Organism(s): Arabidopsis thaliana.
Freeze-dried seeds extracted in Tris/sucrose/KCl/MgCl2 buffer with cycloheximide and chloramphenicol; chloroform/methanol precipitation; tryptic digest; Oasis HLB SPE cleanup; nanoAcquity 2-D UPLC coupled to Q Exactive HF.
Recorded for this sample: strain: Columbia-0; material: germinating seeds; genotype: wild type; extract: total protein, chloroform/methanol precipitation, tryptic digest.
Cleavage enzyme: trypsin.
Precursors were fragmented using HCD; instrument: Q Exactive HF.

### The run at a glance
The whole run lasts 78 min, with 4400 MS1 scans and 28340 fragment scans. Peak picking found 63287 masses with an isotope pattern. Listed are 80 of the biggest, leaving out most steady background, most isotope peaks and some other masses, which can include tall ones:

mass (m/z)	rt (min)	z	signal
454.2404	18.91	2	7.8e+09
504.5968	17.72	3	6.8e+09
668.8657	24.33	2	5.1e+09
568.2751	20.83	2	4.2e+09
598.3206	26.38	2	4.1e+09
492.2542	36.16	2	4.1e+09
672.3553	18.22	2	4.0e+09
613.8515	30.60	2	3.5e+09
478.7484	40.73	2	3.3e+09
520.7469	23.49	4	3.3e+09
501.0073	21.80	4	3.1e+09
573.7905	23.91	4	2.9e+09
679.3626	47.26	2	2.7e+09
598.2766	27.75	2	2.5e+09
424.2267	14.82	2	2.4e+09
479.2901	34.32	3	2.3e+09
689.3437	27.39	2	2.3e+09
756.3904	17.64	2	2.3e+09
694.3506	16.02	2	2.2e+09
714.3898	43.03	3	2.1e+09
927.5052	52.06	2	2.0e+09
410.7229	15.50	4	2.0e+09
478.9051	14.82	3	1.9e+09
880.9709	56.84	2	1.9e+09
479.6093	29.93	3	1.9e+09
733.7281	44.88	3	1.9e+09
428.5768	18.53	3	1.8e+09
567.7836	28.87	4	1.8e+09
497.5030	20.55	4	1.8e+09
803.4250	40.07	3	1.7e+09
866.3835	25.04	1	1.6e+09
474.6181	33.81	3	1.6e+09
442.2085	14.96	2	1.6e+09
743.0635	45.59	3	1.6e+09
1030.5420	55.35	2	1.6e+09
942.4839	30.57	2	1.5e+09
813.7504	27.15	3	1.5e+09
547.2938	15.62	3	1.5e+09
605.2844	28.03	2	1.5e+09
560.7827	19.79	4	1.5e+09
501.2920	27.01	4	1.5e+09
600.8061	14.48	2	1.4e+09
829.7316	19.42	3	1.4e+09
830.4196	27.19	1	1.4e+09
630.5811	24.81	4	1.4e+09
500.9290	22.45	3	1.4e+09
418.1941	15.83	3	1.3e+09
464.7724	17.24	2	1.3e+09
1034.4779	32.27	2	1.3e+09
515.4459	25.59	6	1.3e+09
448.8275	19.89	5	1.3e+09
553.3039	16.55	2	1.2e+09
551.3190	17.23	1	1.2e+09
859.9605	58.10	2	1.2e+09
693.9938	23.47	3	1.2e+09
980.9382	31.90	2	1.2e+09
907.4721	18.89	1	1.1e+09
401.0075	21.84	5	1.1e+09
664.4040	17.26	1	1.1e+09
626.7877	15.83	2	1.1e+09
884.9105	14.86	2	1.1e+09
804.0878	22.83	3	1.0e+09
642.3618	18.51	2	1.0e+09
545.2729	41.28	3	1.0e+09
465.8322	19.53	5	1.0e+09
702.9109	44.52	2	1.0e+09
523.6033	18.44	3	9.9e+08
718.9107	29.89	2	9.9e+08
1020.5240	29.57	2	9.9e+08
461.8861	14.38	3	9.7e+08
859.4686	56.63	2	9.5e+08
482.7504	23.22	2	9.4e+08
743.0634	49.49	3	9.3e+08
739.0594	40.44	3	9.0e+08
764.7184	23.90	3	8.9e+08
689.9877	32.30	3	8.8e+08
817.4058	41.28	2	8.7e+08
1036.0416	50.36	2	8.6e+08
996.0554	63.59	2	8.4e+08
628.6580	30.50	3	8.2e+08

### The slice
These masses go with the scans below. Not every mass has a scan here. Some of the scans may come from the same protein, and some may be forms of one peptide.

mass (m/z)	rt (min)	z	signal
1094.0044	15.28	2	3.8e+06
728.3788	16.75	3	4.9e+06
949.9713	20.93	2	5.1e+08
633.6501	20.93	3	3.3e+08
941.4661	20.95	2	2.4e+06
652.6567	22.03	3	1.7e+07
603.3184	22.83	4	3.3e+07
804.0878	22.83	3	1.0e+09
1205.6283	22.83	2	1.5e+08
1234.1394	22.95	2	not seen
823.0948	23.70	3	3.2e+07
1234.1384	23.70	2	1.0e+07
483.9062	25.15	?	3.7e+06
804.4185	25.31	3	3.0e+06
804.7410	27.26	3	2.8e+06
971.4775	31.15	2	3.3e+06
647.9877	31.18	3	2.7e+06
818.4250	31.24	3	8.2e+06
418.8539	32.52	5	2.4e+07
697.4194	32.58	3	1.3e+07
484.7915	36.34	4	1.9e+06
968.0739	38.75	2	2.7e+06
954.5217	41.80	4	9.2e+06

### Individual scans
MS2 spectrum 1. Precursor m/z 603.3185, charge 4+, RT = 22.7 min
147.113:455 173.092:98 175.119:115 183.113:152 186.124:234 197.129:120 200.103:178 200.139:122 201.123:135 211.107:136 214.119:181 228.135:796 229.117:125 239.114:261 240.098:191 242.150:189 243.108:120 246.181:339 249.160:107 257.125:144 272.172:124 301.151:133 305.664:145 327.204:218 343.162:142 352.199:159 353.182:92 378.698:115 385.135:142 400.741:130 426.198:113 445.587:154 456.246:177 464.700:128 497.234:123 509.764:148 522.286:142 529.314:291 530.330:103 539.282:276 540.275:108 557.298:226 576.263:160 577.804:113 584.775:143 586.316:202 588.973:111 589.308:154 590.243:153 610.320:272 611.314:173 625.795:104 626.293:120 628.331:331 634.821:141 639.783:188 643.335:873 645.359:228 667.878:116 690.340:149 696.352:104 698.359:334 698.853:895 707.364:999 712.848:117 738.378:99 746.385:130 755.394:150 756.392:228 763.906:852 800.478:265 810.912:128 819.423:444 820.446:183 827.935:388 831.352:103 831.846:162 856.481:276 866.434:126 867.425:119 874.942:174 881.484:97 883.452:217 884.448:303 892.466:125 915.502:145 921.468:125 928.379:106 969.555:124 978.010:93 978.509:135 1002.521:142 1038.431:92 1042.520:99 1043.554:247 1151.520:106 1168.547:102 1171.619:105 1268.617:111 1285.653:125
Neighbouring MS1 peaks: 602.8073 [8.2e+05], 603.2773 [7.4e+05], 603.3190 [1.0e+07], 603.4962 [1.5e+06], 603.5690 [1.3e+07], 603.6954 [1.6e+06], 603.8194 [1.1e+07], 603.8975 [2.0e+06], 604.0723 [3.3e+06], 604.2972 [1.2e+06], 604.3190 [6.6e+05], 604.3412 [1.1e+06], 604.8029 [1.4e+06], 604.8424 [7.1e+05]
Putative IDs:
- INVETAQQLQNQQDNRGNIVK (prob. 0.99)
What each peak is:
m/z 147.11: y1
m/z 246.18: y2
m/z 530.33: y5
m/z 800.48: y7
m/z 400.74: y7²⁺
m/z 915.50: y8
m/z 1043.55: y9
m/z 522.29: y9²⁺
m/z 1171.62: y10
m/z 586.32: y10²⁺
m/z 1285.65: y11
m/z 643.34: y11²⁺
m/z 707.36: y12²⁺
m/z 763.91: y13²⁺
m/z 827.94: y14²⁺
m/z 978.01: y17²⁺
m/z 1042.52: y18²⁺
m/z 228.14: b2
m/z 327.20: b3
m/z 456.25: b4
m/z 557.30: b5
m/z 628.33: b6
m/z 756.39: b7
m/z 884.45: b8
m/z 577.80: y10-NH3²⁺
m/z 634.82: y11-NH3²⁺
m/z 698.36: y12-H2O²⁺
m/z 698.85: y12-NH3²⁺
m/z 755.39: y13-NH3²⁺
m/z 819.42: y14-NH3²⁺
m/z 883.45: y15-NH3²⁺
m/z 211.11: b2-NH3
m/z 539.28: b5-H2O
m/z 610.32: b6-H2O
m/z 738.38: b7-H2O
m/z 866.43: b8-H2O
m/z 867.43: b8-NH3
m/z 200.14: a2
m/z 173.09: int TA
m/z 186.12: int NV-CO
m/z 200.10: int AQ
m/z 201.12: int VE-CO
m/z 214.12: int NV
m/z 229.12: int VE
m/z 242.15: int QL
m/z 243.11: int QN
m/z 257.13: int QQ
m/z 301.15: int TAQ
m/z 343.16: int NVE
m/z 978.51: y17²⁺ 13C

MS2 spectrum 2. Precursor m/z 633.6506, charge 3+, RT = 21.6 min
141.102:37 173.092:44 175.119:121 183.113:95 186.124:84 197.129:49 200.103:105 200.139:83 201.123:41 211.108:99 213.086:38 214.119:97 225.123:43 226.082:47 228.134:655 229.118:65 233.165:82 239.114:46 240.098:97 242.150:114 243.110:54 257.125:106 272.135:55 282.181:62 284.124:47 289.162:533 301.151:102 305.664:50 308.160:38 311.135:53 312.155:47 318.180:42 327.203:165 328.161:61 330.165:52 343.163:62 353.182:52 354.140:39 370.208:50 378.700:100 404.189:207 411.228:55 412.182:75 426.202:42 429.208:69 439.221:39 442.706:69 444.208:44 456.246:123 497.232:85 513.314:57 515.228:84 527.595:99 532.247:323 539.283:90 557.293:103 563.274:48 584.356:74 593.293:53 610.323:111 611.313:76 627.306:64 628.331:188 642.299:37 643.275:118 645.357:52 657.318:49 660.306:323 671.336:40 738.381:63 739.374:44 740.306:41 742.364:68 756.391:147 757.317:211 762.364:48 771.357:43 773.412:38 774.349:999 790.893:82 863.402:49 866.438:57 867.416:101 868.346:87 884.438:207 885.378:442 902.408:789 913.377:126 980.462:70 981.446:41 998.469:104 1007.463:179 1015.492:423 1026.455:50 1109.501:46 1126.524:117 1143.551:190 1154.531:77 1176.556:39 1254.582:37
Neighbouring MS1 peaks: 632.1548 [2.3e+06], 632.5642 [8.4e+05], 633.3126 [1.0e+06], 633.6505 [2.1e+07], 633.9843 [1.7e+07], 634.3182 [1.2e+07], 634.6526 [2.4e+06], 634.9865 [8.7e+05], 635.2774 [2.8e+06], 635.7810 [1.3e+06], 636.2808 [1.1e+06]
Against scan 1, the neutral mass is about 511.31 Da lighter. Recurring here: scan 1's b2, b3, b4, b5, b6 and b7. Shifted by that mass: that scan's y7 to 289.16 (y2 here), y8 to 404.19 (y3 here), y9 to 532.25 (y4 here), y10 to 660.31 (y5 here), y11 to 774.35 (y6 here).
Putative IDs:
- INVETAQQLQNQQDNR (prob. 0.99)
What each peak is:
m/z 175.12: y1
m/z 289.16: y2
m/z 404.19: y3
m/z 532.25: y4
m/z 660.31: y5
m/z 774.35: y6
m/z 902.41: y7
m/z 1015.49: y8
m/z 1143.55: y9
m/z 228.13: b2
m/z 327.20: b3
m/z 456.25: b4
m/z 557.29: b5
m/z 628.33: b6
m/z 756.39: b7
m/z 272.14: y2-NH3
m/z 642.30: y5-H2O
m/z 643.28: y5-NH3
m/z 757.32: y6-NH3
m/z 885.38: y7-NH3
m/z 442.71: y7-H2O²⁺
m/z 998.47: y8-NH3
m/z 1126.52: y9-NH3
m/z 563.27: y9-H2O²⁺
m/z 1254.58: y10-NH3
m/z 627.31: y10-H2O²⁺
m/z 211.11: b2-NH3
m/z 439.22: b4-NH3
m/z 539.28: b5-H2O
m/z 610.32: b6-H2O
m/z 738.38: b7-H2O
m/z 866.44: b8-H2O
m/z 867.42: b8-NH3
m/z 200.14: a2
m/z 173.09: int TA
m/z 186.12: int NV-CO
m/z 200.10: int AQ
m/z 201.12: int VE-CO
m/z 214.12: int NV
m/z 229.12: int VE
m/z 242.15: int QL
m/z 243.11: int QN
m/z 257.13: int QQ
m/z 301.15: int TAQ
m/z 312.16: int VET-H2O
m/z 328.16: int AQQ
m/z 330.17: int VET
m/z 343.16: int NVE
m/z 370.21: int QQL
m/z 429.21: int TAQQ
m/z 444.21: int NVET

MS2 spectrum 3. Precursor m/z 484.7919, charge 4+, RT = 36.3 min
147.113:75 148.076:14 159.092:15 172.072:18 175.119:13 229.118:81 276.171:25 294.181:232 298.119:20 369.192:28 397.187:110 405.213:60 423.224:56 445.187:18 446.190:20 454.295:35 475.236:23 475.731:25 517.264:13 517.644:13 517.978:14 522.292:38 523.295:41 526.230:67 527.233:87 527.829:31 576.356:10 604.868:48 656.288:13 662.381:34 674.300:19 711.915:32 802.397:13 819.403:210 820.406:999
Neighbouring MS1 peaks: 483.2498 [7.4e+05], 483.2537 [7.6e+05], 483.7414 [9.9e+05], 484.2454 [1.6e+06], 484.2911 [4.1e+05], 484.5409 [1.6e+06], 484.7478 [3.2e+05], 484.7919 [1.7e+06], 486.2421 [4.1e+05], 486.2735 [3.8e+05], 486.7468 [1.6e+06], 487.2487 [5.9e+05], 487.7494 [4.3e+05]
Putative IDs:
- GNIVKVN[Deamidated]GPFGVIRPPLR selected as M+2 (prob. 0.90)
What each peak is:
m/z 175.12: y1
m/z 454.30: y8²⁺
m/z 527.83: y9²⁺
m/z 576.36: y10²⁺
m/z 604.87: y11²⁺
m/z 662.38: y12²⁺
m/z 711.92: y13²⁺
m/z 517.64: y14³⁺
m/z 172.07: b2
m/z 517.98: y14³⁺ 13C

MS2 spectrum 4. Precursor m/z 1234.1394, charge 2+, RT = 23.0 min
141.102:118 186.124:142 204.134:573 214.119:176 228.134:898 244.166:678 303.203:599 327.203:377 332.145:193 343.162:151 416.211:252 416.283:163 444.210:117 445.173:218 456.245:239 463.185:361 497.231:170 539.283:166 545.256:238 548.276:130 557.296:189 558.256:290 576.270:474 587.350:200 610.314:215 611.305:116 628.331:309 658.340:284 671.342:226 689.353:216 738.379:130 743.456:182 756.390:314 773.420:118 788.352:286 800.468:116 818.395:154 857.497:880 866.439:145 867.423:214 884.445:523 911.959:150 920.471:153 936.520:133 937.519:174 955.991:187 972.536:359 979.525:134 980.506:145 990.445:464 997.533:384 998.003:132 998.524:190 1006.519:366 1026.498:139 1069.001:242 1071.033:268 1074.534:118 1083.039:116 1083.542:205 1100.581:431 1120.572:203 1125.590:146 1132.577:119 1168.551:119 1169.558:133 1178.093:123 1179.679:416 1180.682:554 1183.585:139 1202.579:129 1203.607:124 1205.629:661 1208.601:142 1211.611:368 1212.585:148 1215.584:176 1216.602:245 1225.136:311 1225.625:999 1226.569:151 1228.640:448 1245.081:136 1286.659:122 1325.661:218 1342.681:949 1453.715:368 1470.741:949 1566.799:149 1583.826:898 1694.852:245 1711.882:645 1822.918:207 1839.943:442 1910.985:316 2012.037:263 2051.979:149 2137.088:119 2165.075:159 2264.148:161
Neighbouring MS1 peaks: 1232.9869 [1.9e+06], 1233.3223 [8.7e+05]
Putative IDs: no reliable match

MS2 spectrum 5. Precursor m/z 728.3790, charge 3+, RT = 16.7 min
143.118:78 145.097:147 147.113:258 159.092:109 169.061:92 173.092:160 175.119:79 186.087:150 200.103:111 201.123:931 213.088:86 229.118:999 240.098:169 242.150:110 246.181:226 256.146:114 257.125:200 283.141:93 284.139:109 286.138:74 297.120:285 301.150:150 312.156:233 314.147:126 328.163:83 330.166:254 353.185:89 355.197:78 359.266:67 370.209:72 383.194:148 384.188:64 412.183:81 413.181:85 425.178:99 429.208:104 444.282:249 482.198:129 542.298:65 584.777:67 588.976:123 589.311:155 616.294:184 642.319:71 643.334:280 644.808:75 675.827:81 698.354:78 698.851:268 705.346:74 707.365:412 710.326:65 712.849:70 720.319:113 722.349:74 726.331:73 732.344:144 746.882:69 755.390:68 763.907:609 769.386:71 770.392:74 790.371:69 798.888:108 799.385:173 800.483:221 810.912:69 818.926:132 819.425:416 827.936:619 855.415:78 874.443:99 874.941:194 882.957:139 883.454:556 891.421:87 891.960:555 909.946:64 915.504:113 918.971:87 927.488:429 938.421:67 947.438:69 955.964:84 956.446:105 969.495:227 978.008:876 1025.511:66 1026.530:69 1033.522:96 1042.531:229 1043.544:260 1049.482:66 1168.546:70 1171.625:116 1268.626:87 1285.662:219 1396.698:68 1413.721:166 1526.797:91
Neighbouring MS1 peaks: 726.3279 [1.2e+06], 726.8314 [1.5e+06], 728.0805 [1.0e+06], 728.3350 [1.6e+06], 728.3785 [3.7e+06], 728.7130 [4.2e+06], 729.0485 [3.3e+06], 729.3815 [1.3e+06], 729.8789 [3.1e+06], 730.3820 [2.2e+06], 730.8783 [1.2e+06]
Relative to scan 1, the neutral mass is about 227.13 Da lighter. The peaks in common include that scan's y10, y11, y11²⁺, y12²⁺, y13²⁺, y14²⁺, y17²⁺ and y18²⁺. Shifted by that mass: that scan's b4 to 229.12 (b2 here), b5 to 330.17 (b3 here).
Putative IDs:
- VETAQQLQNQQDNRGNIVK (prob. 0.99)
What each peak is:
m/z 147.11: y1
m/z 246.18: y2
m/z 359.27: y3
m/z 915.50: y8
m/z 1171.63: y10
m/z 1285.66: y11
m/z 643.33: y11²⁺
m/z 1413.72: y12
m/z 707.37: y12²⁺
m/z 1526.80: y13
m/z 763.91: y13²⁺
m/z 827.94: y14²⁺
m/z 891.96: y15²⁺
m/z 927.49: y16²⁺
m/z 978.01: y17²⁺
m/z 1042.53: y18²⁺
m/z 229.12: b2
m/z 330.17: b3
m/z 1268.63: b11
m/z 1026.53: y9-NH3
m/z 1396.70: y12-NH3
m/z 698.35: y12-H2O²⁺
m/z 698.85: y12-NH3²⁺
m/z 755.39: y13-NH3²⁺
m/z 818.93: y14-H2O²⁺
m/z 819.43: y14-NH3²⁺
m/z 882.96: y15-H2O²⁺
m/z 883.45: y15-NH3²⁺
m/z 918.97: y16-NH3²⁺
m/z 969.50: y17-NH3²⁺
m/z 1033.52: y18-H2O²⁺
m/z 312.16: b3-H2O
m/z 383.19: b4-H2O
m/z 201.12: a2
m/z 145.10: int TA-CO
m/z 173.09: int TA
m/z 200.10: int AQ
m/z 242.15: int QL
m/z 257.13: int QQ
m/z 283.14: int TAQ-H2O
m/z 301.15: int TAQ
m/z 328.16: int AQQ
m/z 370.21: int QQL
m/z 429.21: int TAQQ

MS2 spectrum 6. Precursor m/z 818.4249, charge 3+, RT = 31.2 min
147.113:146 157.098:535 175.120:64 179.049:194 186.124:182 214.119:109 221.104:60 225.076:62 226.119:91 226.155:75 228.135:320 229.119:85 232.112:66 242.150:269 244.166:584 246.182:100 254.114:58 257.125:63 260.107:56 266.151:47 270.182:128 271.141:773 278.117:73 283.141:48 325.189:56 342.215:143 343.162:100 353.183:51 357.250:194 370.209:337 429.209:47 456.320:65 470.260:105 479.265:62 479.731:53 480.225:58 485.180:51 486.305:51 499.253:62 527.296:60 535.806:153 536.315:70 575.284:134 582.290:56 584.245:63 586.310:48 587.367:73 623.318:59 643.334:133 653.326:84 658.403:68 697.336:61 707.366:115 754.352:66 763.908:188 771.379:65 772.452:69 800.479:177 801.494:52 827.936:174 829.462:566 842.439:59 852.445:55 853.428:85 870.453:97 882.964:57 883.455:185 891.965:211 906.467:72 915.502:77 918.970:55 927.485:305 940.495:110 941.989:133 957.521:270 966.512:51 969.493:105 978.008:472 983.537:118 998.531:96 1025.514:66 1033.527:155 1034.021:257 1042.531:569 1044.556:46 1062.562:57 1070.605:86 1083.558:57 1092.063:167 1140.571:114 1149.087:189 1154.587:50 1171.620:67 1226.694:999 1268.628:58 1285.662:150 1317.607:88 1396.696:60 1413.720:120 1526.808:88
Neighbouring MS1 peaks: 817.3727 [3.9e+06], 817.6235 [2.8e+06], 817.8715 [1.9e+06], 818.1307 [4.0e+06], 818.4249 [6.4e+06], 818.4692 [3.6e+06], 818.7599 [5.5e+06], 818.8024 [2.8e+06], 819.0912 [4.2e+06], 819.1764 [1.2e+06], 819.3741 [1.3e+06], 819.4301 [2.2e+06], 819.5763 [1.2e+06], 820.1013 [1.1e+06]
Relative to scan 1, this peptide measures about 43.01 Da heavier. Recurring here: that scan's y10²⁺, y11, y11²⁺, y12²⁺, y13²⁺, y14²⁺, y17²⁺ and y18²⁺. Shifted by that mass: scan 1's b2 to 271.14, b3 to 370.21, b4 to 499.25.
Putative IDs:
- [Carbamyl]-INVETAQQLQNQQDNRGNIVK (prob. 0.80)
What each peak is:
m/z 147.11: y1
m/z 246.18: y2
m/z 800.48: y7
m/z 915.50: y8
m/z 1171.62: y10
m/z 586.31: y10²⁺
m/z 1285.66: y11
m/z 643.33: y11²⁺
m/z 1413.72: y12
m/z 707.37: y12²⁺
m/z 1526.81: y13
m/z 763.91: y13²⁺
m/z 827.94: y14²⁺
m/z 891.97: y15²⁺
m/z 927.49: y16²⁺
m/z 978.01: y17²⁺
m/z 1042.53: y18²⁺
m/z 1092.06: y19²⁺
m/z 1149.09: y20²⁺
m/z 157.10: b1
m/z 271.14: b2
m/z 370.21: b3
m/z 499.25: b4
m/z 1154.59: y10-NH3
m/z 1268.63: y11-NH3
m/z 1396.70: y12-NH3
m/z 882.96: y15-H2O²⁺
m/z 883.46: y15-NH3²⁺
m/z 918.97: y16-NH3²⁺
m/z 969.49: y17-NH3²⁺
m/z 1033.53: y18-H2O²⁺
m/z 1034.02: y18-NH3²⁺
m/z 1083.56: y19-NH3²⁺
m/z 1140.57: y20-NH3²⁺
m/z 254.11: b2-NH3
m/z 353.18: b3-NH3
m/z 582.29: b5-H2O
m/z 653.33: b6-H2O
m/z 342.22: a3
m/z 186.12: int NV-CO
m/z 214.12: int NV
m/z 228.14: int NI
m/z 229.12: int VE
m/z 242.15: int QL
m/z 257.13: int QQ
m/z 343.16: int NVE
m/z 429.21: int TAQQ

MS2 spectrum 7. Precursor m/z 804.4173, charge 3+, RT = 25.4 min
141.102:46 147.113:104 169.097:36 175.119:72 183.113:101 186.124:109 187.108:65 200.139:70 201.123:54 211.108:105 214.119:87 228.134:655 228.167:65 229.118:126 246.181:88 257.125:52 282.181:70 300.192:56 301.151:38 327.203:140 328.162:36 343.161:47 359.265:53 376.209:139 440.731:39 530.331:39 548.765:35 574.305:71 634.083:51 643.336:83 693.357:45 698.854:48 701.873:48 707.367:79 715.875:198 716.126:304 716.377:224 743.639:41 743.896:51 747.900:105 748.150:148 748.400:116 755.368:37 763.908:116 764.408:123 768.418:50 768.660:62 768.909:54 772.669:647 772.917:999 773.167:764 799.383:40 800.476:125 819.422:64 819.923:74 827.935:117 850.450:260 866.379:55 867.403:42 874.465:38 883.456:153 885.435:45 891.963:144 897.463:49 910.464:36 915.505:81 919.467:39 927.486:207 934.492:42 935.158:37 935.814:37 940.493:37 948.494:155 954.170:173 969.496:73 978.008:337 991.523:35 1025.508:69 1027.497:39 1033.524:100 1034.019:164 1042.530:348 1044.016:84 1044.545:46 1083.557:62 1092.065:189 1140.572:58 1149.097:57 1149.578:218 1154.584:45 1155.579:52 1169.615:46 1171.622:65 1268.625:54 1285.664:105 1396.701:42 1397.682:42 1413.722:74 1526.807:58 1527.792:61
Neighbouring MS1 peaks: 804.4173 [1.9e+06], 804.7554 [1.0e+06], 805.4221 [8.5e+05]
Putative IDs:
- INVETAQQLQNQQDNRGNIVK selected as M+1 (prob. 0.70)
- IN[Deamidated]VETAQQLQNQQDNRGNIVK (prob. 0.15)
What each peak is (top candidate):
m/z 147.11: y1
m/z 246.18: y2
m/z 359.27: y3
m/z 530.33: y5
m/z 800.48: y7
m/z 915.51: y8
m/z 1171.62: y10
m/z 1285.66: y11
m/z 643.34: y11²⁺
m/z 1413.72: y12
m/z 707.37: y12²⁺
m/z 1526.81: y13
m/z 763.91: y13²⁺
m/z 827.94: y14²⁺
m/z 891.96: y15²⁺
m/z 927.49: y16²⁺
m/z 978.01: y17²⁺
m/z 1042.53: y18²⁺
m/z 1092.07: y19²⁺
m/z 228.13: b2
m/z 327.20: b3
m/z 1154.58: y10-NH3
m/z 1396.70: y12-NH3
m/z 698.85: y12-NH3²⁺
m/z 819.42: y14-NH3²⁺
m/z 883.46: y15-NH3²⁺
m/z 969.50: y17-NH3²⁺
m/z 1033.52: y18-H2O²⁺
m/z 1034.02: y18-NH3²⁺
m/z 1083.56: y19-NH3²⁺
m/z 1140.57: y20-NH3²⁺
m/z 211.11: b2-NH3
m/z 200.14: a2
m/z 301.15: int TAQ
m/z 328.16: int AQQ
m/z 343.16: int NVE
m/z 764.41: y13²⁺ 13C
m/z 819.92: y14-NH3²⁺ 13C
m/z 1155.58: y10-NH3 13C

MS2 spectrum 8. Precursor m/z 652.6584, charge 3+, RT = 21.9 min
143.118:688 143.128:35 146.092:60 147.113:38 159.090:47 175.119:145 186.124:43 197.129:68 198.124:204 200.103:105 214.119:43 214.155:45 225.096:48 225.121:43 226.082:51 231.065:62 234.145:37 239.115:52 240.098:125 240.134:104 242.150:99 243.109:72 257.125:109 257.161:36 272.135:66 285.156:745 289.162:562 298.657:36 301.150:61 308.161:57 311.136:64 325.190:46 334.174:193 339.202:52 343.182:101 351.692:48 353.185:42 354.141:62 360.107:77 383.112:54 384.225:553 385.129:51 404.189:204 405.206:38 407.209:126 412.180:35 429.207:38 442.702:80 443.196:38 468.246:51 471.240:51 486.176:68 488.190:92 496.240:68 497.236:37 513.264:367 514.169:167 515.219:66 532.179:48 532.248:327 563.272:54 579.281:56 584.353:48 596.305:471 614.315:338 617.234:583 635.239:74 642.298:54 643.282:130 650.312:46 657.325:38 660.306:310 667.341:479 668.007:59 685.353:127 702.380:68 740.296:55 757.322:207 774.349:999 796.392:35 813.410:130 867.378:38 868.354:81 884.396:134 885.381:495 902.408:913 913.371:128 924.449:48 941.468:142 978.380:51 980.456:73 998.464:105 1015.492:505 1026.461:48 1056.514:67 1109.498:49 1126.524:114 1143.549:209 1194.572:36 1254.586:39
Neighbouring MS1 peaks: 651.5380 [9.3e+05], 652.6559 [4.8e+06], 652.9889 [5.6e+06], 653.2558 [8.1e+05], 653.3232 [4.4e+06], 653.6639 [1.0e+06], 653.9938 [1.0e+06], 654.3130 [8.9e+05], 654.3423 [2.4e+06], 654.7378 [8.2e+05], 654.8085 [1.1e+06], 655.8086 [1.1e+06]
Against scan 2, the neutral mass is about 57.02 Da heavier. Shared peaks include scan 2's y2, y3, y4, y5, y6, y7, y8 and y9. Shifted by that mass: scan 2's b2 to 285.16, b3 to 384.23, b4 to 513.26, b5 to 614.32, b6 to 685.35.
Putative IDs:
- [Carbamidomethyl]-INVETAQQLQNQQDNR (prob. 0.75)
What each peak is:
m/z 175.12: y1
m/z 289.16: y2
m/z 404.19: y3
m/z 532.25: y4
m/z 660.31: y5
m/z 774.35: y6
m/z 902.41: y7
m/z 1015.49: y8
m/z 1143.55: y9
m/z 285.16: b2
m/z 384.23: b3
m/z 513.26: b4
m/z 614.32: b5
m/z 685.35: b6
m/z 813.41: b7
m/z 941.47: b8
m/z 272.14: y2-NH3
m/z 515.22: y4-NH3
m/z 642.30: y5-H2O
m/z 643.28: y5-NH3
m/z 757.32: y6-NH3
m/z 884.40: y7-H2O
m/z 885.38: y7-NH3
m/z 442.70: y7-H2O²⁺
m/z 443.20: y7-NH3²⁺
m/z 998.46: y8-NH3
m/z 1126.52: y9-NH3
m/z 563.27: y9-H2O²⁺
m/z 1254.59: y10-NH3
m/z 496.24: b4-NH3
m/z 596.31: b5-H2O
m/z 667.34: b6-H2O
m/z 924.45: b8-NH3
m/z 143.12: a1
m/z 257.16: a2
m/z 186.12: int NV-CO
m/z 200.10: int AQ
m/z 214.12: int NV
m/z 214.16: int QL-CO
m/z 242.15: int QL
m/z 243.11: int QN
m/z 257.13: int QQ
m/z 301.15: int TAQ
m/z 429.21: int TAQQ

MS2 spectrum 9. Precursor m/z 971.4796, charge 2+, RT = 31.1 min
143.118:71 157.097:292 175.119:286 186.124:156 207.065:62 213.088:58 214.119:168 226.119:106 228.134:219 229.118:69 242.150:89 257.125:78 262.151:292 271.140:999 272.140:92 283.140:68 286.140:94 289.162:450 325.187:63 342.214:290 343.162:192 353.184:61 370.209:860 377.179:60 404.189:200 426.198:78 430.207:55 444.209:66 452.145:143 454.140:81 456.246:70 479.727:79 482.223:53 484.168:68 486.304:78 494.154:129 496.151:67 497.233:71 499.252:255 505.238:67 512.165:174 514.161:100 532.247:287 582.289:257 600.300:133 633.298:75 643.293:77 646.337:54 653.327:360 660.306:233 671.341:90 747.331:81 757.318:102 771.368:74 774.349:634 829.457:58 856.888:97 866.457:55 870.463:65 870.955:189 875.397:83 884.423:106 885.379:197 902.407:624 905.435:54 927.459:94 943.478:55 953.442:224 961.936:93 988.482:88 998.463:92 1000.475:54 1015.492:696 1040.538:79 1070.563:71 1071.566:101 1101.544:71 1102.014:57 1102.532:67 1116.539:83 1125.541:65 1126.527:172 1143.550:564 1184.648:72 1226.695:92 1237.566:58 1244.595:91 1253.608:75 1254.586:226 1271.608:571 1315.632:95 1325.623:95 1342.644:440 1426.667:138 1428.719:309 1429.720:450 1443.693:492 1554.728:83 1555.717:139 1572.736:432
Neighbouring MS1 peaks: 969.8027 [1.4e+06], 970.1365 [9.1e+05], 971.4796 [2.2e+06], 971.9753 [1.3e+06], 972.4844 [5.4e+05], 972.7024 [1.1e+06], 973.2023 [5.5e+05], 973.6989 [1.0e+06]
Relative to scan 2, the neutral mass is about 43.01 Da heavier. Recurring here: scan 2's y2, y3, y4, y5, y6, y7, y8 and y9. Shifted by that mass: that scan's b3 to 370.21, b4 to 499.25, b5 to 600.30, b6 to 671.34.
Putative IDs:
- [Carbamyl]-INVETAQQLQNQQDNR (prob. 0.85)
What each peak is:
m/z 175.12: y1
m/z 289.16: y2
m/z 404.19: y3
m/z 532.25: y4
m/z 660.31: y5
m/z 774.35: y6
m/z 902.41: y7
m/z 1015.49: y8
m/z 1143.55: y9
m/z 1271.61: y10
m/z 1342.64: y11
m/z 1443.69: y12
m/z 1572.74: y13
m/z 157.10: b1
m/z 271.14: b2
m/z 370.21: b3
m/z 499.25: b4
m/z 600.30: b5
m/z 671.34: b6
m/z 927.46: b8
m/z 1040.54: b9
m/z 757.32: y6-NH3
m/z 885.38: y7-NH3
m/z 998.46: y8-NH3
m/z 1125.54: y9-H2O
m/z 1126.53: y9-NH3
m/z 1253.61: y10-H2O
m/z 1254.59: y10-NH3
m/z 1325.62: y11-NH3
m/z 1426.67: y12-NH3
m/z 1554.73: y13-H2O
m/z 1555.72: y13-NH3
m/z 884.42: y15-H2O²⁺
m/z 353.18: b3-NH3
m/z 482.22: b4-NH3
m/z 582.29: b5-H2O
m/z 653.33: b6-H2O
m/z 342.21: a3
m/z 186.12: int NV-CO
m/z 214.12: int NV
m/z 229.12: int VE
m/z 242.15: int QL
m/z 257.13: int QQ
m/z 343.16: int NVE
m/z 444.21: int NVET

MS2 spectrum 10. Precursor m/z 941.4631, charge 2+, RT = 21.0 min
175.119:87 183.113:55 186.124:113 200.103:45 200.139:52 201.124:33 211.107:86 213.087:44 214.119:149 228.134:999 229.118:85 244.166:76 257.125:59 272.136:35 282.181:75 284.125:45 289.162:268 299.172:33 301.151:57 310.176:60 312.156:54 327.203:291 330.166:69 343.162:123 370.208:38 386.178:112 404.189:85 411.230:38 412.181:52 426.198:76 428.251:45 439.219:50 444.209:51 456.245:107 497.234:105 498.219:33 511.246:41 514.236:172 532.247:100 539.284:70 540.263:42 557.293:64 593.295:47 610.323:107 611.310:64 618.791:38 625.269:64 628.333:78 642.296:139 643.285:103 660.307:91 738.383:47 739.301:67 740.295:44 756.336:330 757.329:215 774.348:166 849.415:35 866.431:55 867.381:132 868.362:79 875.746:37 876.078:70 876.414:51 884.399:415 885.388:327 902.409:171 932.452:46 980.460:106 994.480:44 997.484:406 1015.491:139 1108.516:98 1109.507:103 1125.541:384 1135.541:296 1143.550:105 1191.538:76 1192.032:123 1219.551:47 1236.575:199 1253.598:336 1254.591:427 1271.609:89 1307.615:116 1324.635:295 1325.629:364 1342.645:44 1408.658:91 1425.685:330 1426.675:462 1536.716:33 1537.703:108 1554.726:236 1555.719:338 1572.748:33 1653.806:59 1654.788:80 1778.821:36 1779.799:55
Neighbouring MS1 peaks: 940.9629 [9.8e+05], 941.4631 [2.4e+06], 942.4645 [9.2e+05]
Relative to scan 2, this peptide measures about 17.02 Da lighter. Recurring here: that scan's y1, y2, y3, y4, y5, y6, y7 and y8.
Putative IDs:
- INVETAQQ[Ammonia-loss]LQNQQDNR (prob. 0.60)
- INVETAQ[Ammonia-loss]QLQNQQDNR (prob. 0.15)
What each peak is (top candidate):
m/z 175.12: y1
m/z 289.16: y2
m/z 404.19: y3
m/z 532.25: y4
m/z 660.31: y5
m/z 774.35: y6
m/z 902.41: y7
m/z 1015.49: y8
m/z 1254.59: y10
m/z 1325.63: y11
m/z 1426.68: y12
m/z 1555.72: y13
m/z 1654.79: y14
m/z 228.13: b2
m/z 327.20: b3
m/z 456.25: b4
m/z 557.29: b5
m/z 628.33: b6
m/z 272.14: y2-NH3
m/z 386.18: y3-H2O
m/z 514.24: y4-H2O
m/z 642.30: y5-H2O
m/z 643.29: y5-NH3
m/z 756.34: y6-H2O
m/z 757.33: y6-NH3
m/z 884.40: y7-H2O
m/z 885.39: y7-NH3
m/z 997.48: y8-H2O
m/z 1108.52: y9-H2O
m/z 1109.51: y9-NH3
m/z 1236.58: y10-H2O
m/z 618.79: y10-H2O²⁺
m/z 1307.62: y11-H2O
m/z 1408.66: y12-H2O
m/z 1537.70: y13-H2O
m/z 211.11: b2-NH3
m/z 310.18: b3-NH3
m/z 439.22: b4-NH3
m/z 539.28: b5-H2O
m/z 540.26: b5-NH3
m/z 610.32: b6-H2O
m/z 611.31: b6-NH3
m/z 738.38: b7-H2O
m/z 849.42: b8-H2O
m/z 200.14: a2
m/z 428.25: a4
m/z 932.45: prec-H2O²⁺
m/z 186.12: int NV-CO
m/z 200.10: int AQ
m/z 201.12: int VE-CO
m/z 214.12: int NV
m/z 229.12: int VE
m/z 257.13: int QQ
m/z 301.15: int TAQ
m/z 312.16: int VET-H2O
m/z 330.17: int VET
m/z 343.16: int NVE
m/z 412.18: int TAQQ[Ammonia-loss]
m/z 444.21: int NVET

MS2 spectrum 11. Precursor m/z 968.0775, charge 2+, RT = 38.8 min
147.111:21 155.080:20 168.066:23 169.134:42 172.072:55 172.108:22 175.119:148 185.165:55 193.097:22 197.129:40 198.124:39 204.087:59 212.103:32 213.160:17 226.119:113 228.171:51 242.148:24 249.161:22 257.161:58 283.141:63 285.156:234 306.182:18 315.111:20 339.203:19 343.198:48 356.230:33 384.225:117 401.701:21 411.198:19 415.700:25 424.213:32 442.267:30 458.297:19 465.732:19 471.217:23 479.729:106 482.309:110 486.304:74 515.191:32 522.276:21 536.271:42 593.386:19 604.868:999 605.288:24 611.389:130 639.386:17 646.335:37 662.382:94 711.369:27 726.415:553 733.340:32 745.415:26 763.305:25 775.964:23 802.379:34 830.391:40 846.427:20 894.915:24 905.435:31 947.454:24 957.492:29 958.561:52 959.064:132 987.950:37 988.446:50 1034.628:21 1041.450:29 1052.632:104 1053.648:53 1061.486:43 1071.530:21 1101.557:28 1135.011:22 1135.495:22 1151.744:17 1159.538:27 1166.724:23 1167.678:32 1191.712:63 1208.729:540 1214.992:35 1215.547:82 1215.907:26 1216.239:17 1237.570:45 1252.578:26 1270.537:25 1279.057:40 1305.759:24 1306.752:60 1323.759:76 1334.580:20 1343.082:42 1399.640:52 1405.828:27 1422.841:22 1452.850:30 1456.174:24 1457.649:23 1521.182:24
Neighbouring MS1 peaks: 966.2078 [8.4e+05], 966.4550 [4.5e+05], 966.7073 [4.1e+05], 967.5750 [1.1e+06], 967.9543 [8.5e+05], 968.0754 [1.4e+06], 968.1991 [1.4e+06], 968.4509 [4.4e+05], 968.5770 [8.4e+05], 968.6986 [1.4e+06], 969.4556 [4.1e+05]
Putative IDs:
- GNIVKVN[Deamidated]GPFGVIRPPLR selected as M+1 (prob. 0.55)
What each peak is:
m/z 175.12: y1
m/z 482.31: y4
m/z 1208.73: y11
m/z 604.87: y11²⁺
m/z 1323.76: y12
m/z 662.38: y12²⁺
m/z 775.96: y14²⁺
m/z 172.07: b2
m/z 285.16: b3
m/z 384.23: b4
m/z 611.39: b6
m/z 726.42: b7
m/z 1191.71: y11-NH3
m/z 257.16: a3
m/z 356.23: a4
m/z 958.56: prec-H2O²⁺
m/z 959.06: prec-NH3²⁺
m/z 185.17: int IV-CO
m/z 213.16: int IV
m/z 228.17: int VK
m/z 343.20: int KVN[Deamidated]
m/z 442.27: int VKVN[Deamidated]

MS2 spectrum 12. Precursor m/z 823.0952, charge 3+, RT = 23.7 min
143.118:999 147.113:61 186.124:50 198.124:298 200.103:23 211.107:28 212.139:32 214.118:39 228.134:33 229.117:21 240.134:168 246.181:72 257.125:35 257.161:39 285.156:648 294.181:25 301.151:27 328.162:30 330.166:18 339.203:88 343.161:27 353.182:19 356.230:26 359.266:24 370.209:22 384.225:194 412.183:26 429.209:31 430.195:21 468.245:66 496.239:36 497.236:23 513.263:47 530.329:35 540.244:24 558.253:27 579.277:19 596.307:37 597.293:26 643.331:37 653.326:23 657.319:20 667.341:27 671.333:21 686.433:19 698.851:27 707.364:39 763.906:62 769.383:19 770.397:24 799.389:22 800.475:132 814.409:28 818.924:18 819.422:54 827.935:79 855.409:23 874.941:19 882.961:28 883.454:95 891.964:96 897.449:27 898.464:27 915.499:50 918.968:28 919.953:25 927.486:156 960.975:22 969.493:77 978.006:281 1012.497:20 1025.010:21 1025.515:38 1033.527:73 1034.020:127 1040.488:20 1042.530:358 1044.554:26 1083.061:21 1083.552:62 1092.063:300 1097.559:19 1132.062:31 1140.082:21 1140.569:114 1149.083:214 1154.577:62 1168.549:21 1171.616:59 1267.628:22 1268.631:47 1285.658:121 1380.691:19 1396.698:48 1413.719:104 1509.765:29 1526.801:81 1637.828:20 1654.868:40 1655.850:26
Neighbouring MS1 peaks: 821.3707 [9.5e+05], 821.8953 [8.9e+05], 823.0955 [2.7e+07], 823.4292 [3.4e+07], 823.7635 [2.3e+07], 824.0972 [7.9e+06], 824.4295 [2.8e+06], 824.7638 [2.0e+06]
Compared with scan 1, this peptide measures about 57.02 Da heavier. The peaks in common include scan 1's y10, y11, y11²⁺, y12²⁺, y13²⁺, y14²⁺, y17²⁺ and y18²⁺. Moved by the same mass: scan 1's b2 to 285.16, b3 to 384.23, b4 to 513.26.
Putative IDs:
- [Carbamidomethyl]-INVETAQQLQNQQDNRGNIVK (prob. 0.85)
What each peak is:
m/z 147.11: y1
m/z 246.18: y2
m/z 359.27: y3
m/z 530.33: y5
m/z 686.43: y6
m/z 800.48: y7
m/z 915.50: y8
m/z 1171.62: y10
m/z 1285.66: y11
m/z 643.33: y11²⁺
m/z 1413.72: y12
m/z 707.36: y12²⁺
m/z 1526.80: y13
m/z 763.91: y13²⁺
m/z 1654.87: y14
m/z 827.94: y14²⁺
m/z 891.96: y15²⁺
m/z 927.49: y16²⁺
m/z 978.01: y17²⁺
m/z 1042.53: y18²⁺
m/z 1092.06: y19²⁺
m/z 1149.08: y20²⁺
m/z 285.16: b2
m/z 384.23: b3
m/z 513.26: b4
m/z 1268.63: y11-NH3
m/z 1396.70: y12-NH3
m/z 698.85: y12-NH3²⁺
m/z 1509.77: y13-NH3
m/z 1637.83: y14-NH3
m/z 818.92: y14-H2O²⁺
m/z 819.42: y14-NH3²⁺
m/z 882.96: y15-H2O²⁺
m/z 883.45: y15-NH3²⁺
m/z 918.97: y16-NH3²⁺
m/z 1033.53: y18-H2O²⁺
m/z 1034.02: y18-NH3²⁺
m/z 1083.06: y19-H2O²⁺
m/z 1083.55: y19-NH3²⁺
m/z 1140.08: y20-H2O²⁺
m/z 1140.57: y20-NH3²⁺
m/z 496.24: b4-NH3
m/z 596.31: b5-H2O
m/z 597.29: b5-NH3
m/z 667.34: b6-H2O
m/z 143.12: a1
m/z 257.16: a2
m/z 356.23: a3
m/z 186.12: int NV-CO
m/z 200.10: int AQ
m/z 211.11: int VE-H2O
m/z 214.12: int NV
m/z 228.13: int NI
m/z 229.12: int VE
m/z 257.13: int QQ
m/z 301.15: int TAQ
m/z 328.16: int AQQ
m/z 330.17: int VET
m/z 343.16: int NVE
m/z 370.21: int QQL
m/z 429.21: int TAQQ
m/z 430.20: int ETAQ

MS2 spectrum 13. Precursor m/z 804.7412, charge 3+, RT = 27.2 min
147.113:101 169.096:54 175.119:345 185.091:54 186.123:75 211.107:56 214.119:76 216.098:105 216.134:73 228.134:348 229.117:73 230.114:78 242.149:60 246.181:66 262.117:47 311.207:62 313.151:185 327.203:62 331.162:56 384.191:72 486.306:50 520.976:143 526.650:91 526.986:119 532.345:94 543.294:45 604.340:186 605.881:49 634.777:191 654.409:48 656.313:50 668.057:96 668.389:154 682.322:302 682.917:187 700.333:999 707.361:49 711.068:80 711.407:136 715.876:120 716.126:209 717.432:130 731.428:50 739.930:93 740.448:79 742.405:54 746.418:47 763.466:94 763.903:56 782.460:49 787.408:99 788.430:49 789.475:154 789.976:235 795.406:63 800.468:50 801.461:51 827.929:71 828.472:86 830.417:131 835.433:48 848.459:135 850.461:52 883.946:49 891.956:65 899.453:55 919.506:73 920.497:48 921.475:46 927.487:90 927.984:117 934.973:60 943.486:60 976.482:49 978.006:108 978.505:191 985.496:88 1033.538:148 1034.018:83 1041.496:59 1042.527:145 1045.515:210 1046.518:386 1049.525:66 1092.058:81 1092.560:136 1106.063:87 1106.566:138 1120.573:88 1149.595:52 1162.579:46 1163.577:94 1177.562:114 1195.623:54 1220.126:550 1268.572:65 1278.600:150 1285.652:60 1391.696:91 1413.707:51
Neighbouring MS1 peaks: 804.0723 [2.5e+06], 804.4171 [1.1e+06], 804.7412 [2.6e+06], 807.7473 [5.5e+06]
Putative IDs:
- IN[Deamidated]VETAQQLQNQQDNRGNIVK selected as M+1 (prob. 0.75)
- INVETAQ[Deamidated]QLQNQQDNRGNIVK selected as M+1 (prob. 0.10)
What each peak is (top candidate):
m/z 147.11: y1
m/z 246.18: y2
m/z 800.47: y7
m/z 1285.65: y11
m/z 1413.71: y12
m/z 707.36: y12²⁺
m/z 763.90: y13²⁺
m/z 827.93: y14²⁺
m/z 891.96: y15²⁺
m/z 927.49: y16²⁺
m/z 978.01: y17²⁺
m/z 1042.53: y18²⁺
m/z 1092.06: y19²⁺
m/z 229.12: b2
m/z 1034.02: y18-NH3²⁺
m/z 211.11: b2-H2O
m/z 927.98: y16²⁺ 13C
m/z 978.51: y17²⁺ 13C
m/z 1092.56: y19²⁺ 13C

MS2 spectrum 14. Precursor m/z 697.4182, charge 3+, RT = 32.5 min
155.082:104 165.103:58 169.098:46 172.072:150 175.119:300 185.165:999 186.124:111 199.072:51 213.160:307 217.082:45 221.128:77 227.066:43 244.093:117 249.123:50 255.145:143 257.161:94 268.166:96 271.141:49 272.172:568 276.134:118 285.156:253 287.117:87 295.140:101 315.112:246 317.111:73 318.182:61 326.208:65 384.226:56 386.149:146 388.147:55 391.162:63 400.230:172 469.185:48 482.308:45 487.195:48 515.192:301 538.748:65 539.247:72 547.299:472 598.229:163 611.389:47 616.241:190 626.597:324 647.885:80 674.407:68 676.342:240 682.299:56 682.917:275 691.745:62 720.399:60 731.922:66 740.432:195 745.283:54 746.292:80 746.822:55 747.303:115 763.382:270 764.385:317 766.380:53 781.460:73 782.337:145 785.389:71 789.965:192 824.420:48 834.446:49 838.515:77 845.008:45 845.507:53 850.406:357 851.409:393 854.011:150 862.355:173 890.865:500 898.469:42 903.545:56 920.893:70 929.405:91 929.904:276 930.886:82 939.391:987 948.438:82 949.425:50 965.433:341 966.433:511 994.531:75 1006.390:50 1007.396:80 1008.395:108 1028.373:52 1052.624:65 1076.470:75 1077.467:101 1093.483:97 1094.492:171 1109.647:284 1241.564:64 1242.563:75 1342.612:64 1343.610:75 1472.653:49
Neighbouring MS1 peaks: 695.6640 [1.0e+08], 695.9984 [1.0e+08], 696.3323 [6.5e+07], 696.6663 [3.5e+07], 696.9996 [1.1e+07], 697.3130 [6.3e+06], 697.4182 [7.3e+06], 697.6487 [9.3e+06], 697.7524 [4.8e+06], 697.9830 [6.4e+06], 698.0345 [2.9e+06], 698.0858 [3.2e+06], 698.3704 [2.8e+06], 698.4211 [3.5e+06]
Putative IDs:
- GNIVKVN[Deamidated]GPFGVIRPPLRR (prob. 0.90)
What each peak is:
m/z 175.12: y1
m/z 682.92: y12²⁺
m/z 740.43: y13²⁺
m/z 789.97: y14²⁺
m/z 854.01: y15²⁺
m/z 903.55: y16²⁺
m/z 172.07: b2
m/z 285.16: b3
m/z 384.23: b4
m/z 611.39: b6
m/z 674.41: y12-NH3²⁺
m/z 731.92: y13-NH3²⁺
m/z 845.51: y15-NH3²⁺
m/z 257.16: a3
m/z 691.75: prec-NH3³⁺

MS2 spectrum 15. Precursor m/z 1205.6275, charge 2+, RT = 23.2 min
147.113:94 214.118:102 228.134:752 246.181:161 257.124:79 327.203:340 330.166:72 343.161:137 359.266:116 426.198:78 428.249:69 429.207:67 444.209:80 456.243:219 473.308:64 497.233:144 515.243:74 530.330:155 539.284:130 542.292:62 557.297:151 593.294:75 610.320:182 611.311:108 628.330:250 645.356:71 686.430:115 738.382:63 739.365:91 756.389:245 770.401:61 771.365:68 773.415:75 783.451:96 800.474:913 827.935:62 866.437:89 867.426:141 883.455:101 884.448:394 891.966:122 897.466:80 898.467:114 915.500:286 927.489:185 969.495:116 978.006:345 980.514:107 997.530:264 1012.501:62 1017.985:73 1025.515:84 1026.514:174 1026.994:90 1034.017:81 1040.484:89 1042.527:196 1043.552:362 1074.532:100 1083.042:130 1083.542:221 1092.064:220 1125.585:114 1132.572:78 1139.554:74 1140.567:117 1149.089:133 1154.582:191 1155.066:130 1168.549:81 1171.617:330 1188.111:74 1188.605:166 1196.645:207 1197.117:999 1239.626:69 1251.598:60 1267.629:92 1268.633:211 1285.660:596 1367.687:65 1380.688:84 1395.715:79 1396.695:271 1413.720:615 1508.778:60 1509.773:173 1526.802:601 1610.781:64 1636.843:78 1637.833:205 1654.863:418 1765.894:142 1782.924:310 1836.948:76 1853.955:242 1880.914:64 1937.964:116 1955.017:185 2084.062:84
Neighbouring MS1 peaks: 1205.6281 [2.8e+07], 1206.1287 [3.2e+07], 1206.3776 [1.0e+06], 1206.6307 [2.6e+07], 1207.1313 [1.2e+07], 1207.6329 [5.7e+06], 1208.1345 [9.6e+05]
Same neutral mass as scan 1, at another charge and at about the same time. The peaks in common include scan 1's y7, y8, y9, y10, y11, y14²⁺, y17²⁺ and y18²⁺.
Putative IDs:
- INVETAQQLQNQQDNRGNIVK (prob. 0.99)
What each peak is:
m/z 147.11: y1
m/z 246.18: y2
m/z 359.27: y3
m/z 473.31: y4
m/z 530.33: y5
m/z 686.43: y6
m/z 800.47: y7
m/z 915.50: y8
m/z 1043.55: y9
m/z 1171.62: y10
m/z 1285.66: y11
m/z 1413.72: y12
m/z 1526.80: y13
m/z 1654.86: y14
m/z 827.94: y14²⁺
m/z 1782.92: y15
m/z 891.97: y15²⁺
m/z 1853.96: y16
m/z 927.49: y16²⁺
m/z 1955.02: y17
m/z 978.01: y17²⁺
m/z 2084.06: y18
m/z 1042.53: y18²⁺
m/z 1092.06: y19²⁺
m/z 1149.09: y20²⁺
m/z 228.13: b2
m/z 327.20: b3
m/z 456.24: b4
m/z 557.30: b5
m/z 628.33: b6
m/z 756.39: b7
m/z 884.45: b8
m/z 997.53: b9
m/z 1125.59: b10
m/z 1239.63: b11
m/z 1367.69: b12
m/z 1610.78: b14
m/z 1880.91: b16
m/z 1937.96: b17
m/z 1083.04: b19²⁺
m/z 1132.57: b20²⁺
m/z 783.45: y7-NH3
m/z 898.47: y8-NH3
m/z 1154.58: y10-NH3
m/z 1268.63: y11-NH3
m/z 1395.72: y12-H2O
m/z 1396.70: y12-NH3
m/z 1508.78: y13-H2O
m/z 1509.77: y13-NH3
m/z 1636.84: y14-H2O
m/z 1637.83: y14-NH3
m/z 1765.89: y15-NH3
m/z 883.46: y15-NH3²⁺
m/z 1836.95: y16-NH3
m/z 969.50: y17-NH3²⁺
m/z 1034.02: y18-NH3²⁺
m/z 1083.54: y19-NH3²⁺
m/z 1140.57: y20-NH3²⁺
m/z 539.28: b5-H2O
m/z 610.32: b6-H2O
m/z 611.31: b6-NH3
m/z 738.38: b7-H2O
m/z 739.37: b7-NH3
m/z 866.44: b8-H2O
m/z 867.43: b8-NH3
m/z 980.51: b9-NH3
m/z 1017.99: b18-NH3²⁺
m/z 1074.53: b19-NH3²⁺
m/z 428.25: a4
m/z 1197.12: prec-NH3²⁺
m/z 214.12: int NV
m/z 257.12: int QQ
m/z 330.17: int VET
m/z 343.16: int NVE
m/z 429.21: int TAQQ
m/z 444.21: int NVET

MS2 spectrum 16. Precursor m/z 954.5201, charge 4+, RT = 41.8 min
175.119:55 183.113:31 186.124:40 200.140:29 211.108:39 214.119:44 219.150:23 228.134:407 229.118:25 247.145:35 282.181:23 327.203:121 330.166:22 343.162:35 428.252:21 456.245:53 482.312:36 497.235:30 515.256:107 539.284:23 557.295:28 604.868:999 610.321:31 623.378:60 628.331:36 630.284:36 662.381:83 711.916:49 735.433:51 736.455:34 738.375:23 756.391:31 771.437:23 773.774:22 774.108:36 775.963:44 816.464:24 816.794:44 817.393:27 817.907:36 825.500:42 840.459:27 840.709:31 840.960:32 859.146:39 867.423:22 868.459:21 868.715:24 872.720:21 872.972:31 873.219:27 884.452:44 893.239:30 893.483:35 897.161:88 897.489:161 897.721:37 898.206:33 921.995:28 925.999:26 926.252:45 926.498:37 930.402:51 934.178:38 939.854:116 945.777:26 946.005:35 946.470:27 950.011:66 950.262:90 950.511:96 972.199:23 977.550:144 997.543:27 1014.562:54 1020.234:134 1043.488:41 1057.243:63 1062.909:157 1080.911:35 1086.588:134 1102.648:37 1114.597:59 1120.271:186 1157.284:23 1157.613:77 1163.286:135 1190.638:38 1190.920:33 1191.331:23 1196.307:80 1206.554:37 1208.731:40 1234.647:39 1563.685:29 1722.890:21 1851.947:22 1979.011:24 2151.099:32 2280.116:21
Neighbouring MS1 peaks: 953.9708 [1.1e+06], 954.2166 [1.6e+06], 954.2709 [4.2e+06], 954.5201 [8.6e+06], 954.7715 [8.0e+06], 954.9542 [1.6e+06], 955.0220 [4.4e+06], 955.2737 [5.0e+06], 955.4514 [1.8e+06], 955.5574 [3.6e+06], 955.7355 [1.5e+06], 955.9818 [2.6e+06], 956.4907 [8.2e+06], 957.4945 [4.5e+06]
Putative IDs:
- INVETAQQLQNQQDNRGNIVKVN[Deamidated]GPFGVIRPPLR selected as M+1 (prob. 0.75)
- INVETAQQLQN[Deamidated]QQDNRGNIVKVN[Deamidated]GPFGVIRPPLR (prob. 0.05)
What each peak is (top candidate):
m/z 175.12: y1
m/z 482.31: y4
m/z 1208.73: y11
m/z 604.87: y11²⁺
m/z 662.38: y12²⁺
m/z 711.92: y13²⁺
m/z 775.96: y14²⁺
m/z 825.50: y15²⁺
m/z 1102.65: y20²⁺
m/z 735.43: y20³⁺
m/z 773.77: y21³⁺
m/z 816.46: y22³⁺
m/z 859.15: y23³⁺
m/z 897.16: y24³⁺
m/z 939.85: y25³⁺
m/z 977.55: y26³⁺
m/z 1020.23: y27³⁺
m/z 1062.91: y28³⁺
m/z 1086.59: y29³⁺
m/z 1120.27: y30³⁺
m/z 1163.29: y31³⁺
m/z 872.72: y31⁴⁺
m/z 1196.31: y32³⁺
m/z 897.49: y32⁴⁺
m/z 926.00: y33⁴⁺
m/z 228.13: b2
m/z 327.20: b3
m/z 456.25: b4
m/z 557.30: b5
m/z 628.33: b6
m/z 756.39: b7
m/z 884.45: b8
m/z 997.54: b9
m/z 211.11: b2-NH3
m/z 539.28: b5-H2O
m/z 610.32: b6-H2O
m/z 738.38: b7-H2O
m/z 867.42: b8-NH3
m/z 200.14: a2
m/z 428.25: a4
m/z 950.01: prec-NH3⁴⁺
m/z 186.12: int NV-CO
m/z 214.12: int NV
m/z 229.12: int VE
m/z 330.17: int VET
m/z 343.16: int NVE
m/z 774.11: y21³⁺ 13C
m/z 816.79: y22³⁺ 13C
m/z 872.97: y31⁴⁺ 13C
m/z 873.22: y31⁴⁺ 13C2
m/z 926.25: y33⁴⁺ 13C
m/z 926.50: y33⁴⁺ 13C2
m/z 950.26: prec-NH3⁴⁺ 13C
m/z 950.51: prec-NH3⁴⁺ 13C2

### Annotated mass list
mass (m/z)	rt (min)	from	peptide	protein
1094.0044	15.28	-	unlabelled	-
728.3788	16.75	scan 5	VETAQQLQNQQDNRGNIVK	CRB
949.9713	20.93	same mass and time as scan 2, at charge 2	INVETAQQLQNQQDNR	CRB
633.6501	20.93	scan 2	INVETAQQLQNQQDNR	CRB
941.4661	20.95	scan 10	INVETAQQ[Ammonia-loss]LQNQQDNR (uncertain)	CRB, if the peptide is right
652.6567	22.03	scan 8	[Carbamidomethyl]-INVETAQQLQNQQDNR (uncertain)	CRB, if the peptide is right
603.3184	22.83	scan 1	INVETAQQLQNQQDNRGNIVK	CRB
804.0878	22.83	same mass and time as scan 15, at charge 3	INVETAQQLQNQQDNRGNIVK	CRB
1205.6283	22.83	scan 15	INVETAQQLQNQQDNRGNIVK	CRB
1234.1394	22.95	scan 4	unlabelled	-
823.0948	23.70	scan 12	[Carbamidomethyl]-INVETAQQLQNQQDNRGNIVK	CRB
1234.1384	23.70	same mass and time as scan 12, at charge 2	[Carbamidomethyl]-INVETAQQLQNQQDNRGNIVK	CRB
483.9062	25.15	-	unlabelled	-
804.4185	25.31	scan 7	INVETAQQLQNQQDNRGNIVK selected as M+1 (uncertain)	CRB
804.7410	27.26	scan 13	IN[Deamidated]VETAQQLQNQQDNRGNIVK selected as M+1 (uncertain)	CRB
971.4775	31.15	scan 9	[Carbamyl]-INVETAQQLQNQQDNR	CRB
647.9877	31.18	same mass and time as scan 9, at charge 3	[Carbamyl]-INVETAQQLQNQQDNR	CRB
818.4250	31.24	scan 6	[Carbamyl]-INVETAQQLQNQQDNRGNIVK (uncertain)	CRB, if the peptide is right
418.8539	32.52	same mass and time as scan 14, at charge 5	GNIVKVN[Deamidated]GPFGVIRPPLRR	CRB
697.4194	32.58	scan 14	GNIVKVN[Deamidated]GPFGVIRPPLRR	CRB
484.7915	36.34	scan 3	GNIVKVN[Deamidated]GPFGVIRPPLR selected as M+2	CRB
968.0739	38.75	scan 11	GNIVKVN[Deamidated]GPFGVIRPPLR selected as M+1 (uncertain)	CRB, if the peptide is right
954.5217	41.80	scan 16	INVETAQQLQNQQDNRGNIVKVN[Deamidated]GPFGVIRPPLR selected as M+1 (uncertain)	CRB, if the peptide is right

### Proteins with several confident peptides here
- Scans 1, 2, 3, 5, 7, 9, 12, 13, 14 and 15: 5 peptides of 12S seed storage protein CRB (CRB, P15456). These scans cover residues 223-257 of its 455 residues. Scans 6, 8, 10, 11 and 16 may belong here too.